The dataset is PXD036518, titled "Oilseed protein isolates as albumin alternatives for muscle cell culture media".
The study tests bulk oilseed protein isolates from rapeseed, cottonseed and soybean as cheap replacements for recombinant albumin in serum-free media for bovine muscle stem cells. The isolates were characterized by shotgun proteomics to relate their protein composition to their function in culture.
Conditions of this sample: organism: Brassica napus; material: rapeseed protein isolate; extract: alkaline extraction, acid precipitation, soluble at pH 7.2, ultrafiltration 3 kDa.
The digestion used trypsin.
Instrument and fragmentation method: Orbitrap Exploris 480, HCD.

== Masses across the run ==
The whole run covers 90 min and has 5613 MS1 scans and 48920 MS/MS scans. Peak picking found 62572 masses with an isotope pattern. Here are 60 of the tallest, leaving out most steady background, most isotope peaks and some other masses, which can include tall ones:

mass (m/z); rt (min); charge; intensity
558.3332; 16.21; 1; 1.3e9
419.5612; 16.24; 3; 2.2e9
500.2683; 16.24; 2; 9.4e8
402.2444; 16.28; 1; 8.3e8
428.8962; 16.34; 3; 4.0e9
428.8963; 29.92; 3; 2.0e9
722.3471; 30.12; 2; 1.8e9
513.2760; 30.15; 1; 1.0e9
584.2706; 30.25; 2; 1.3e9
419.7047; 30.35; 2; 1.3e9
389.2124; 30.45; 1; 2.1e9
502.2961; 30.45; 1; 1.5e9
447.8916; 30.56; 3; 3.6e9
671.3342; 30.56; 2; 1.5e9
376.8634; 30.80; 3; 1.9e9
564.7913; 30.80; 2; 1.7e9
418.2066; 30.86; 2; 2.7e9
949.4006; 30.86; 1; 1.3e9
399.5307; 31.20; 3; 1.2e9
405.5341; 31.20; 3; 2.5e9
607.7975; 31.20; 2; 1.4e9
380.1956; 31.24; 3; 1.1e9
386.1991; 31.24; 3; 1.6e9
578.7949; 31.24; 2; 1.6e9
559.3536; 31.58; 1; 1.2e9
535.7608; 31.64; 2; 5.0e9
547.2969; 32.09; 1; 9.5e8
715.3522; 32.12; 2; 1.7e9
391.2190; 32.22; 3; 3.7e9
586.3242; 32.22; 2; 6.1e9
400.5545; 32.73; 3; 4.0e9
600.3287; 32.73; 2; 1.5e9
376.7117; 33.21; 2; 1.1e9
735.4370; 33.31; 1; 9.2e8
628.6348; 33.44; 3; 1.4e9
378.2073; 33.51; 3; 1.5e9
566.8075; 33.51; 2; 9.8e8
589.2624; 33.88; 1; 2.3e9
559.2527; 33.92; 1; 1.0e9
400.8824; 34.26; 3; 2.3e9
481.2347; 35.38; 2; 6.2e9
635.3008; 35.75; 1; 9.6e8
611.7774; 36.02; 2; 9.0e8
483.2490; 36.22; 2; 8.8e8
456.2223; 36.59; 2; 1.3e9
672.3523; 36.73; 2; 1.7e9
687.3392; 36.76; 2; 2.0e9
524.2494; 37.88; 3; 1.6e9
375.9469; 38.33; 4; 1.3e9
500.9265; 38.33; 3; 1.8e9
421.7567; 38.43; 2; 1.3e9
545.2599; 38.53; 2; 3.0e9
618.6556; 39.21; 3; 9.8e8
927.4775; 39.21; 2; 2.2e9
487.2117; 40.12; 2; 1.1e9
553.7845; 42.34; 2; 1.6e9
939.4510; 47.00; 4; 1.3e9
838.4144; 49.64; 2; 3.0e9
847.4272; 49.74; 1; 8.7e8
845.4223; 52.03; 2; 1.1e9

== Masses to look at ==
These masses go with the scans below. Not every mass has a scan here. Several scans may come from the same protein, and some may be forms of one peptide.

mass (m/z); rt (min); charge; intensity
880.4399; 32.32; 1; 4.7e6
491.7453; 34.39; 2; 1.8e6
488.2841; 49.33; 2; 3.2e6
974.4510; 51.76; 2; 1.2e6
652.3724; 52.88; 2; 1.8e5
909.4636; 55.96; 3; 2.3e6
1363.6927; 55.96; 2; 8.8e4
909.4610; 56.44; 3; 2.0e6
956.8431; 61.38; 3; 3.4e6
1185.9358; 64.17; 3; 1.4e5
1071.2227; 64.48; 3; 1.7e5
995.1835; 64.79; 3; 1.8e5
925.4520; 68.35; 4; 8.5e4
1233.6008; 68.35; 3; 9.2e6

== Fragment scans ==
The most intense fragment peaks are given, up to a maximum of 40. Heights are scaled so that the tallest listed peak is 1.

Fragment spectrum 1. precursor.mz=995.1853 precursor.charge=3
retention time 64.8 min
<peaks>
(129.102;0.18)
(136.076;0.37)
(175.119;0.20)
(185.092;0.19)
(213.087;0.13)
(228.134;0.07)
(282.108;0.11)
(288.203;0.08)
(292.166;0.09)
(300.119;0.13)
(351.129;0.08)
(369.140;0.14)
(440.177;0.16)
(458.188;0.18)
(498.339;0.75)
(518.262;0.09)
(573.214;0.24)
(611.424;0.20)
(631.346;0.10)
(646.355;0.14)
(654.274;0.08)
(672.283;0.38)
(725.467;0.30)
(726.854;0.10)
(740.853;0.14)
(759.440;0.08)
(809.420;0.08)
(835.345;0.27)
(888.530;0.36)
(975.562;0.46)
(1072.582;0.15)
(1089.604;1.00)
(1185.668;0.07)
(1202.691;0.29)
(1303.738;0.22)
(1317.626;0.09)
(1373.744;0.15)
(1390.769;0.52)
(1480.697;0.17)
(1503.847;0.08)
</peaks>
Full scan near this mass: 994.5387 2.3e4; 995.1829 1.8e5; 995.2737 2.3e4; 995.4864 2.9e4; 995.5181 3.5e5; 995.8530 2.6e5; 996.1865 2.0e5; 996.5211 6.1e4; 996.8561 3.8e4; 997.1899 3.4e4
Rank 1: DPSSADVYKPSLGYISTLNSYNLPILR, very high
Fragment matches: 1089.604 [y9], 498.339 [y4], 1390.769 [y12], 975.562 [y8], 672.283 [b7], 136.076 [Y immonium], 888.530 [y7], 725.467 [y6], 1202.691 [y10], 835.345 [b8], 573.214 [b6], 1303.738 [y11], 175.119 [y1], 611.424 [y5], 185.092 [a2], 458.188 [b5], 1480.697 [b14], 440.177 [b5-H2O], 1373.744 [y12-NH3], 1072.582 [y9-NH3], 369.140 [b4-H2O], 740.853 [b14(2+)], 213.087 [b2], 300.119 [b3], 282.108 [b3-H2O], 631.346 [int PSLGYI], 1317.626 [b13], 518.262 [int PSLGY], 292.166 [int YK], 1503.847 [y13], 288.203 [y2], 654.274 [b7-H2O], 1185.668 [y10-NH3], 228.134 [int LN]

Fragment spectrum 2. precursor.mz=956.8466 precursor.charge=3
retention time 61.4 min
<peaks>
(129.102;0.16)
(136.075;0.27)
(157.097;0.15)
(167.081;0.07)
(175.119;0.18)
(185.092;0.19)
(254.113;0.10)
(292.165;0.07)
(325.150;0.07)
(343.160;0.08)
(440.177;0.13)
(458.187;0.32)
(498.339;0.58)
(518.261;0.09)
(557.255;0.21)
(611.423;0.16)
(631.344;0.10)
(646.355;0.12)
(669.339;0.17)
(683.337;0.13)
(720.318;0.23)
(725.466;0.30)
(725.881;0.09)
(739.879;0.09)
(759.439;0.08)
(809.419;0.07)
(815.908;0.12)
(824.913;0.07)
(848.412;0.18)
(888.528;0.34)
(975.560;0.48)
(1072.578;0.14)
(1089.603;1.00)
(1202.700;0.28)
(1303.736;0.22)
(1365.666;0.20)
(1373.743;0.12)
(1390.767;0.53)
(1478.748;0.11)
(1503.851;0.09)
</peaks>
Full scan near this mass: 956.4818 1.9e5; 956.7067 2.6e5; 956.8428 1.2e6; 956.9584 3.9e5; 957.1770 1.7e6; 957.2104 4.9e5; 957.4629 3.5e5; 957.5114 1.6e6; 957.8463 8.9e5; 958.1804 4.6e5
Against scan 1, the neutral mass is about 115.02 Da lighter. Shared peaks include scan 1's y5, y6, y7, y8, y9, y11, y12 and y13. Shifted by that mass, divided by the ion's charge: scan 1's b6 to 458.187 (b5 here), b7 to 557.255 (b6 here), b8 to 720.318 (b7 here), b14 to 1365.666 (b13 here), b14(2+) to 683.337 (b13(2+) here).
Rank 1: PSSADVYKPSLGYISTLNSYNLPILR, very high
Fragment matches: 1089.603 [y9], 498.339 [y4], 1390.767 [y12], 975.560 [y8], 888.528 [y7], 458.187 [b5], 725.466 [y6], 136.075 [Y immonium], 720.318 [b7], 1303.736 [y11], 557.255 [b6], 1365.666 [b13], 185.092 [b2], 175.119 [y1], 848.412 [b8], 611.423 [y5], 157.097 [a2], 1072.578 [y9-NH3], 683.337 [b13(2+)], 440.177 [b5-H2O], 1373.743 [y12-NH3], 1478.748 [b14], 631.344 [int PSLGYI], 254.113 [b3-H2O], 518.261 [int PSLGY], 739.879 [b14(2+)], 1503.851 [y13], 343.160 [b4], 292.165 [int YK], 167.081 [b2-H2O], 824.913 [b16-H2O(2+)], 325.150 [b4-H2O]

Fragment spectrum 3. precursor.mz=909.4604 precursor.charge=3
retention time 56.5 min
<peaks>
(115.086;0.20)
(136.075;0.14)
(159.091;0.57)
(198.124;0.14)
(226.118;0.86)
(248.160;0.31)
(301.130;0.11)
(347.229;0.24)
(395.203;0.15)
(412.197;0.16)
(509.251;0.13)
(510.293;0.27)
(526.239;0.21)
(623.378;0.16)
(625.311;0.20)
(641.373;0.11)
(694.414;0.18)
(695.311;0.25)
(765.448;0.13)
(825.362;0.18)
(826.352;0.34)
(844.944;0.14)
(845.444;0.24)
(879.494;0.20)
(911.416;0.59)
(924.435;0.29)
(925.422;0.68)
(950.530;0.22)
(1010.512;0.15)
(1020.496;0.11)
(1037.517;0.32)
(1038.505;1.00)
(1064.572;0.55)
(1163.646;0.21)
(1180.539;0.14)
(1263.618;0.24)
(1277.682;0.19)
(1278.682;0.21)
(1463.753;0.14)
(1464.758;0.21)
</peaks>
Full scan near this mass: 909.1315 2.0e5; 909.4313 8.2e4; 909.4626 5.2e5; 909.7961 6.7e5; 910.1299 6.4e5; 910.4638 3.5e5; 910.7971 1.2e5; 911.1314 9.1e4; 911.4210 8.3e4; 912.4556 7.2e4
Rank 1: GSIHNN[Deamidated]AMVLPQWNVNANAALYVTK, high or GSIHN[Deamidated]NAMVLPQWNVNANAALYVTK, very low
Fragment matches (first sequence): 1038.505 [b10], 226.118 [int PQ], 925.422 [b9], 159.091 [W immonium], 1064.572 [y10], 826.352 [b8], 248.160 [y2], 924.435 [b17(2+)], 510.293 [y4], 695.311 [b7], 845.444 [y15(2+)+i], 1263.618 [b12], 347.229 [y3], 950.530 [y9], 1464.758 [y13+i], 1278.682 [y12+i], 526.239 [int PQWN], 1163.646 [y11], 625.311 [int PQWNV], 879.494 [y8], 1277.682 [y12], 694.414 [y6], 623.378 [y5], 412.197 [int PQW], 395.203 [b4], 1010.512 [a10], 844.944 [y15(2+)], 136.075 [Y immonium], 198.124 [int PQ-CO], 1463.753 [y13], 509.251 [b5], 765.448 [y7], 301.130 [int WN], 1020.496 [b10-H2O]

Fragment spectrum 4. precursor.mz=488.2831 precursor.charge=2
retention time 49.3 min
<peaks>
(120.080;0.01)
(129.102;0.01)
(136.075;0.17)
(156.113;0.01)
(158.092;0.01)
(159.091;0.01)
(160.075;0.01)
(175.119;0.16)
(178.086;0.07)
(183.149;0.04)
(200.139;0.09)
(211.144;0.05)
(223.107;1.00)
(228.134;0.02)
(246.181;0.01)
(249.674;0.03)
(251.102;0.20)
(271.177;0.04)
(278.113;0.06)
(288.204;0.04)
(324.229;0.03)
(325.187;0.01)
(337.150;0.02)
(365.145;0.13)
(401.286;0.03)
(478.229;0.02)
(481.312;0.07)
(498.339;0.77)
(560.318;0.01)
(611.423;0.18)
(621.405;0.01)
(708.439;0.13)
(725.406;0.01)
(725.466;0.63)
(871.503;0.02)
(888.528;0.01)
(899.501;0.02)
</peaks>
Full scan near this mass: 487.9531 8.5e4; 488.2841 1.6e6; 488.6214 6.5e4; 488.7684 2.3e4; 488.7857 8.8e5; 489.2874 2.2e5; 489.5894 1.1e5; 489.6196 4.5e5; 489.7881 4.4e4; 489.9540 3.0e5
Compared with scan 2, the neutral mass is about 1892.97 Da lighter. Recurring here: that scan's y1, y4, y5, y6 and y7.
Rank 1: SYNLPILR, very high
Fragment matches: 223.107 [a2], 498.339 [y4], 725.466 [y6], 251.102 [b2], 611.423 [y5], 136.075 [Y immonium], 175.119 [y1], 365.145 [b3], 708.439 [y6-NH3], 200.139 [int NL-CO], 481.312 [y4-NH3], 278.113 [int YN], 211.144 [int LP], 271.177 [y2-NH3], 288.204 [y2], 183.149 [int LP-CO], 401.286 [y3], 324.229 [int LPI], 249.674 [y4(2+)], 228.134 [int NL], 871.503 [y7-NH3], 478.229 [b4], 337.150 [a3], 158.092 [y1-NH3], 888.528 [y7], 325.187 [int NLP]

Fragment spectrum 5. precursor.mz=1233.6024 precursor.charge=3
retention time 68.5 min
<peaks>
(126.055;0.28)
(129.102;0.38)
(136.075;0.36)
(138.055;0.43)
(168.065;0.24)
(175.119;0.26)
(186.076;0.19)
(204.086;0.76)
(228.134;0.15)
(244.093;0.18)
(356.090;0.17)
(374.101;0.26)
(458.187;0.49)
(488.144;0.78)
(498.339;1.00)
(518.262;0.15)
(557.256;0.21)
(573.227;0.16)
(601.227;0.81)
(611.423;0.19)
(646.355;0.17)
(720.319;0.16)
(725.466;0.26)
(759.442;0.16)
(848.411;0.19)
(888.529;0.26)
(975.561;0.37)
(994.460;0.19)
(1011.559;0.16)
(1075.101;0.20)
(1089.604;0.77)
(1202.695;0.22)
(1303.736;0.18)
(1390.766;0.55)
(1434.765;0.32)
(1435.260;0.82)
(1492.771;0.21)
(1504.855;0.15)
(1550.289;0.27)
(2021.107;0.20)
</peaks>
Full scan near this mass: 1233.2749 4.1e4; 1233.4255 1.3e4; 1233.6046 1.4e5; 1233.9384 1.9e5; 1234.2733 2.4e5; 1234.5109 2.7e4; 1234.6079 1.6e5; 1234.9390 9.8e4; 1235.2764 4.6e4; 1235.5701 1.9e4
Relative to scan 1, this peptide measures about 715.25 Da heavier. Recurring here: scan 1's y5, y6, y7, y8, y9, y10, y11 and y12.
Rank 1: C[Pyro-carbamidomethyl]TENLDDPSSADVYKPSLGYISTLNSYNLPILR, moderate
Fragment matches: 498.339 [y4], 1435.260 [y26(2+)+i], 601.227 [b5], 488.144 [b4], 1089.604 [y9], 1390.766 [y12], 458.187 [int NLDD], 975.561 [y8], 136.075 [Y immonium], 1434.765 [y26(2+)], 175.119 [y1], 374.101 [b3], 725.466 [y6], 888.529 [y7], 1202.695 [y10], 557.256 [int PSSADV], 2021.107 [y18], 1075.101 [y19(2+)], 611.423 [y5], 1303.736 [y11], 244.093 [int EN], 356.090 [b3-H2O], 228.134 [int NL], 518.262 [int PSLGY]

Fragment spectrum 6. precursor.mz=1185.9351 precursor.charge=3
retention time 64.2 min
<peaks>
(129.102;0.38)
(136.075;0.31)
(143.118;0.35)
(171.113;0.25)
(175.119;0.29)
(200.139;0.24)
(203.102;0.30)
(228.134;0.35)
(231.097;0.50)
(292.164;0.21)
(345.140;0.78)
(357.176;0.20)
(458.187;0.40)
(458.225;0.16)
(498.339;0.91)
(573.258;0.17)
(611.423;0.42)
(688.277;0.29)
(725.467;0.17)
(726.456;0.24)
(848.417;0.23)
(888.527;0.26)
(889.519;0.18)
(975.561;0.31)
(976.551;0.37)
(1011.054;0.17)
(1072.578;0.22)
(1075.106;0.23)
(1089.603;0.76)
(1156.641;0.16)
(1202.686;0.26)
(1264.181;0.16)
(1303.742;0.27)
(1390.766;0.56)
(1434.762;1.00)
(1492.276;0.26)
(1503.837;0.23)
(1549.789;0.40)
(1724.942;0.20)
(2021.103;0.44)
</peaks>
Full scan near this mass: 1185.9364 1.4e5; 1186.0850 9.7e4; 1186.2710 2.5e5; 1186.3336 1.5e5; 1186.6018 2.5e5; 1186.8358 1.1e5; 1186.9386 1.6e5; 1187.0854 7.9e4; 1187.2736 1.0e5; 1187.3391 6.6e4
Compared with scan 1, the neutral mass is about 572.25 Da heavier. Recurring here: that scan's y6, y7, y8, y9, y10, y11, y12 and y13.
Rank 1: TENLDDPSSADVYKPSLGYISTLNSYNLPILR, very high
Fragment matches: 1434.762 [y26(2+)], 498.339 [y4], 345.140 [b3], 1089.603 [y9], 1390.766 [y12], 231.097 [b2], 2021.103 [y18], 611.423 [y5], 458.187 [int NLDD], 1549.789 [y28(2+)], 143.118 [int LG-CO], 228.134 [int NL], 975.561 [y8], 136.075 [Y immonium], 203.102 [a2], 175.119 [y1], 688.277 [b6], 1303.742 [y11], 1492.276 [y27(2+)], 1202.686 [y10], 888.527 [y7], 171.113 [int LG], 200.139 [int NL-CO], 1075.106 [y19(2+)], 1503.837 [y13], 1072.578 [y9-NH3], 292.164 [int YK], 357.176 [int ENL], 725.467 [y6], 1011.054 [y18(2+)], 458.225 [b4], 1156.641 [y20(2+)]

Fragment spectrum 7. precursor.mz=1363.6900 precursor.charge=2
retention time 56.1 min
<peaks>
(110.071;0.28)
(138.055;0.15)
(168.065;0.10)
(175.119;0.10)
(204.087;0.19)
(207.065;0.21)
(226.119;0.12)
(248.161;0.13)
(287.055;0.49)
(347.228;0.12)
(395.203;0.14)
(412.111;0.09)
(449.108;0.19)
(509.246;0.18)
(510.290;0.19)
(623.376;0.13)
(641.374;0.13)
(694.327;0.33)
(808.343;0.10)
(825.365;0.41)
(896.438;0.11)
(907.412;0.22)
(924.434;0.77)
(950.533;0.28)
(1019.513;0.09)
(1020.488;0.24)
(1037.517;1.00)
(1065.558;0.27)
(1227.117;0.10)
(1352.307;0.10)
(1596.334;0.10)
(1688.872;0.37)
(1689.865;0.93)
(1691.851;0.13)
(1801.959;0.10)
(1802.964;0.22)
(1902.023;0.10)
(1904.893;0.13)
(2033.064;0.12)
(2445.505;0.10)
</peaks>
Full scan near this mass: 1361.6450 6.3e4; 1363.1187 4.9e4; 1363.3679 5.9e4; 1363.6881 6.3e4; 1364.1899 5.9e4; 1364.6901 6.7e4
The same neutral mass as scan 3, at another charge and at about the same time. A modification may sit on another residue here, which would move the fragments between the two sites. The peaks in common include scan 3's b4, b5, y2, y3, y4, y5 and y9.
Rank 1: GSIHNNAMVLPQWNVN[Deamidated]ANAALYVTK, high
Fragment matches: 1037.517 [b10], 1689.865 [y15], 924.434 [b9], 825.365 [b8], 694.327 [b7], 950.533 [y9], 110.071 [H immonium], 1065.558 [y10], 1020.488 [b10-NH3], 1802.964 [y16], 907.412 [b9-NH3], 510.290 [y4], 509.246 [b5], 395.203 [b4], 248.161 [y2], 623.376 [y5], 226.119 [int PQ], 347.228 [y3], 2033.064 [y18], 896.438 [a9], 808.343 [b8-NH3], 1902.023 [y17], 1019.513 [b10-H2O]

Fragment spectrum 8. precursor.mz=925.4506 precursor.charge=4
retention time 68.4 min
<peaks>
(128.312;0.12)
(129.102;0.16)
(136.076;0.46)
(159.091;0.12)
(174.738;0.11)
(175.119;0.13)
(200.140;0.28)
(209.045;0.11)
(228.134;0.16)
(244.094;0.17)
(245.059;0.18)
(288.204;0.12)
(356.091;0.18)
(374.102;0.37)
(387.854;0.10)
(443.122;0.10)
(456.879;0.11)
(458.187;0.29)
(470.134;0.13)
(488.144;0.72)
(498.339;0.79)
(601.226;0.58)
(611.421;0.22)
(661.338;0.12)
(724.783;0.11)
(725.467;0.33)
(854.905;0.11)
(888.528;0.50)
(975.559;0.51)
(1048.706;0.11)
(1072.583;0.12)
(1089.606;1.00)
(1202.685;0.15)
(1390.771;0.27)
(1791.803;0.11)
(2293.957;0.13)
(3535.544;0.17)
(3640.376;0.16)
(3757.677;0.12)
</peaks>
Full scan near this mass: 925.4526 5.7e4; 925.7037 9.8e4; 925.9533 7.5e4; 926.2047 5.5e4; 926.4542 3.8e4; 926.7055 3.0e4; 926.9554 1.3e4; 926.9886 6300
Rank 1: C[Pyro-carbamidomethyl]TENLDDPSSADVYKPSLGYISTLNSYNLPILR, low
Fragment matches: 1089.606 [y9], 498.339 [y4], 488.144 [b4], 601.226 [b5], 975.559 [y8], 888.528 [y7], 136.076 [Y immonium], 374.102 [b3], 725.467 [y6], 458.187 [int NLDD], 200.140 [int NL-CO], 1390.771 [y12], 611.421 [y5], 245.059 [b2], 356.091 [b3-H2O], 244.094 [int EN], 228.134 [int NL], 1202.685 [y10], 175.119 [y1], 470.134 [b4-H2O], 1072.583 [y9-NH3], 288.204 [y2]

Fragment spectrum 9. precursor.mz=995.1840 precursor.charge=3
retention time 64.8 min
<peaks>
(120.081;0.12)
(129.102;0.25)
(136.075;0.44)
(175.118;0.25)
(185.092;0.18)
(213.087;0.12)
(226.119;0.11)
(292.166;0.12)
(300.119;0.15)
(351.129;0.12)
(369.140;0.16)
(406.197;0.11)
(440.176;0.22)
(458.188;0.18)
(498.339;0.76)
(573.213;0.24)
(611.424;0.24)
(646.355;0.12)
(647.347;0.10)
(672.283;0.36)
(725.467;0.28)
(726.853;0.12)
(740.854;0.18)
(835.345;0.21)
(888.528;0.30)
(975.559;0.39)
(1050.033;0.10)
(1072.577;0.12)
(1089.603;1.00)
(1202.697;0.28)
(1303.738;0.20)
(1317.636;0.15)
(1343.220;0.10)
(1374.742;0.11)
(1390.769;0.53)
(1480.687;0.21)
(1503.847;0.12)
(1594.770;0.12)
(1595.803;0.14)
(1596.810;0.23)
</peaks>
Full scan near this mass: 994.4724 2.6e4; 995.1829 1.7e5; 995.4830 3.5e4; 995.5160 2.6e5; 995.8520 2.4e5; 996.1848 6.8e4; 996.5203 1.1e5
Same precursor as scan 1 and at about the same time. Recurring here: scan 1's y6, y7, y8, y9, y10, y11, y12 and y13.
Rank 1: DPSSADVYKPSLGYISTLNSYNLPILR, very high
Fragment matches: 1089.603 [y9], 498.339 [y4], 1390.769 [y12], 136.075 [Y immonium], 975.559 [y8], 672.283 [b7], 888.528 [y7], 1202.697 [y10], 725.467 [y6], 175.118 [y1], 611.424 [y5], 573.213 [b6], 440.176 [b5-H2O], 835.345 [b8], 1480.687 [b14], 1303.738 [y11], 185.092 [a2], 740.854 [b14(2+)], 458.188 [b5], 369.140 [b4-H2O], 300.119 [b3], 1317.636 [b13], 1072.577 [y9-NH3], 213.087 [b2], 292.166 [int YK], 1503.847 [y13]

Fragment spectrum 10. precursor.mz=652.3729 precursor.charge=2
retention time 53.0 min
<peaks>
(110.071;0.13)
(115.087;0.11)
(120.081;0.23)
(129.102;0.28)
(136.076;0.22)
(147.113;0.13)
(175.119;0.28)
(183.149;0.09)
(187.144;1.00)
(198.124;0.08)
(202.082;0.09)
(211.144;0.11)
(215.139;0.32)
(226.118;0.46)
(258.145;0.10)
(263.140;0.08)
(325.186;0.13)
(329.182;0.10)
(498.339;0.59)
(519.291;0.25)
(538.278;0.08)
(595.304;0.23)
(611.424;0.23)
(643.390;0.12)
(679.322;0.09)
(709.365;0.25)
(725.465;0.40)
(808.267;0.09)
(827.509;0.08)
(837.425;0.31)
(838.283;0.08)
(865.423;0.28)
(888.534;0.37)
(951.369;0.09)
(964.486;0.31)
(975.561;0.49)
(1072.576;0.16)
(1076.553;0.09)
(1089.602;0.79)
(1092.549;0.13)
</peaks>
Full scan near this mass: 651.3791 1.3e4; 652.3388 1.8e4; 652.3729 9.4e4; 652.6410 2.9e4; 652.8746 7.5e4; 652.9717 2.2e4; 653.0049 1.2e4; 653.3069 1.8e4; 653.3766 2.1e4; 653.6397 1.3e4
Against scan 4, the neutral mass is about 328.18 Da heavier. Shared peaks include scan 4's y1, y4, y5, y6 and y7.
Rank 1: TLNSYNLPILR, very high
Fragment matches: 187.144 [a2], 1089.602 [y9], 498.339 [y4], 975.561 [y8], 725.465 [y6], 888.534 [y7], 215.139 [b2], 175.119 [y1], 611.424 [y5], 136.076 [Y immonium], 1072.576 [y9-NH3], 325.186 [int NLP], 211.144 [int LP], 329.182 [b3], 183.149 [int LP-CO], 202.082 [int NS]

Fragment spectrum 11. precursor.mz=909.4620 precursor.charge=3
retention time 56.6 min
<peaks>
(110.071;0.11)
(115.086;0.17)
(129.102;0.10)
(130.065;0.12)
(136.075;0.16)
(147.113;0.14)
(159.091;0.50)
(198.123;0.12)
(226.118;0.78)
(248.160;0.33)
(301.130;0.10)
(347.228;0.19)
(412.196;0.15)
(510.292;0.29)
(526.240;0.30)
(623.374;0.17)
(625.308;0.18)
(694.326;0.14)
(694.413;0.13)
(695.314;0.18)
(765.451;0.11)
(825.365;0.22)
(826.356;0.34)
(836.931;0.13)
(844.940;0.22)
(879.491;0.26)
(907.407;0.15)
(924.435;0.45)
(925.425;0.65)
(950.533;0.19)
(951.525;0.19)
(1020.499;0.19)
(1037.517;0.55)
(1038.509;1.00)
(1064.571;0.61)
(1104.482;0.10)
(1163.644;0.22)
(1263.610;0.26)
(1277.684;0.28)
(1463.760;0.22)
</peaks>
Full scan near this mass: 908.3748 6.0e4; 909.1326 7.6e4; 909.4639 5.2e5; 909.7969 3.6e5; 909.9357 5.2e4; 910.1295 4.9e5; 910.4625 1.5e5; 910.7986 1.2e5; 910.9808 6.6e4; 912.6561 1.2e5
Rank 1: GSIHN[Deamidated]NAMVLPQWNVNANAALYVTK, low or GSIHNN[Deamidated]AMVLPQWNVNANAALYVTK, low
Fragment matches (first sequence): 1038.509 [b10], 226.118 [int PQ], 925.425 [b9], 1064.571 [y10], 159.091 [W immonium], 924.435 [b17(2+)], 826.356 [b8], 248.160 [y2], 526.240 [int PQWN], 510.292 [y4], 1277.684 [y12], 879.491 [y8], 1263.610 [b12], 844.940 [y15(2+)], 1463.760 [y13], 1163.644 [y11], 347.228 [y3], 950.533 [y9], 1020.499 [b10-H2O], 695.314 [b7], 625.308 [int PQWNV], 623.374 [y5], 136.075 [Y immonium], 412.196 [int PQW], 907.407 [b9-H2O], 147.113 [y1], 694.413 [y6], 198.123 [int PQ-CO], 110.071 [H immonium], 765.451 [y7], 129.102 [y1-H2O], 301.130 [int WN]

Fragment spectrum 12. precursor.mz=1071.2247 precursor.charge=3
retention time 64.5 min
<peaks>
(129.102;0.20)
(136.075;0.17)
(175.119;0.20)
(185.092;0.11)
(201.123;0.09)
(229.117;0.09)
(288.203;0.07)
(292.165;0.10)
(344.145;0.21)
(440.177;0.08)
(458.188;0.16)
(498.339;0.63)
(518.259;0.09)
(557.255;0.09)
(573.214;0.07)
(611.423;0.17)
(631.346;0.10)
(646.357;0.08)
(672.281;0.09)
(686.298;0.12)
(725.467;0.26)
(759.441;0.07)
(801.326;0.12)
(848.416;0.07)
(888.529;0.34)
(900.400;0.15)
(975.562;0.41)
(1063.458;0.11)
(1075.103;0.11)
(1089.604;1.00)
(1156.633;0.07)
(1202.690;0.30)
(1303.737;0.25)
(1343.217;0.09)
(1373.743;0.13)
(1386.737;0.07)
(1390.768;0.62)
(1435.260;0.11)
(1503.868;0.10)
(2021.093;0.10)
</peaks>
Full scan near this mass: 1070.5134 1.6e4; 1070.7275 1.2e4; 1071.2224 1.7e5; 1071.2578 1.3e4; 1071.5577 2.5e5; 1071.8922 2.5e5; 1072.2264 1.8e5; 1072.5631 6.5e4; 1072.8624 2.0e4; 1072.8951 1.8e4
Against scan 1, this peptide measures about 228.12 Da heavier. The peaks in common include that scan's y5, y6, y7, y8, y9, y10, y11 and y12. Shifted by that mass: scan 1's b5 to 686.298 (b7 here), b6 to 801.326 (b8 here), b7 to 900.400 (b9 here), b8 to 1063.458 (b10 here).
Rank 1: LDDPSSADVYKPSLGYISTLNSYNLPILR, very high
Fragment matches: 1089.604 [y9], 498.339 [y4], 1390.768 [y12], 975.562 [y8], 888.529 [y7], 1202.690 [y10], 725.467 [y6], 1303.737 [y11], 344.145 [b3], 175.119 [y1], 136.075 [Y immonium], 611.423 [y5], 458.188 [int PSSAD], 900.400 [b9], 1373.743 [y12-NH3], 801.326 [b8], 686.298 [b7], 185.092 [int PS], 1075.103 [y19(2+)], 1063.458 [b10], 2021.093 [y18], 631.346 [int PSLGYI], 292.165 [int YK], 229.117 [b2], 518.259 [int PSLGY], 201.123 [a2], 557.255 [int PSSADV], 288.203 [y2], 1156.633 [y20(2+)]

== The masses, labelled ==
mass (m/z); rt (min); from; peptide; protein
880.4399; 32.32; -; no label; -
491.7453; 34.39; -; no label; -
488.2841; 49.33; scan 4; SYNLPILR; CRU4
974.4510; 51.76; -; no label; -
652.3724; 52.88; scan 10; TLNSYNLPILR; CRU4
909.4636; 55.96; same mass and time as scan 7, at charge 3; GSIHNNAMVLPQWNVN[Deamidated]ANAALYVTK; CRU4
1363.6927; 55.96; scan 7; GSIHNNAMVLPQWNVN[Deamidated]ANAALYVTK; CRU4
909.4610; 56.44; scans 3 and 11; GSIHNN[Deamidated]AMVLPQWNVNANAALYVTK (site uncertain); CRU4
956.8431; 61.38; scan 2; PSSADVYKPSLGYISTLNSYNLPILR; CRU4
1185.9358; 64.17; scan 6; TENLDDPSSADVYKPSLGYISTLNSYNLPILR; CRU4
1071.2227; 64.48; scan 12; LDDPSSADVYKPSLGYISTLNSYNLPILR; CRU4
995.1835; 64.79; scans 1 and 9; DPSSADVYKPSLGYISTLNSYNLPILR; CRU4
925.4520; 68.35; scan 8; C[Pyro-carbamidomethyl]TENLDDPSSADVYKPSLGYISTLNSYNLPILR (only a guess); CRU4, if the peptide is right
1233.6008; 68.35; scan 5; C[Pyro-carbamidomethyl]TENLDDPSSADVYKPSLGYISTLNSYNLPILR (uncertain); CRU4, if the peptide is right

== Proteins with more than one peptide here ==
- Scans 1, 2, 3, 4, 6, 7, 9, 10, 11 and 12: 7 peptides of Cruciferin CRU4 (CRU4, P33522). These scans cover residues 288-319 and 328-352 of its 465 residues. Scans 5 and 8 may belong here too.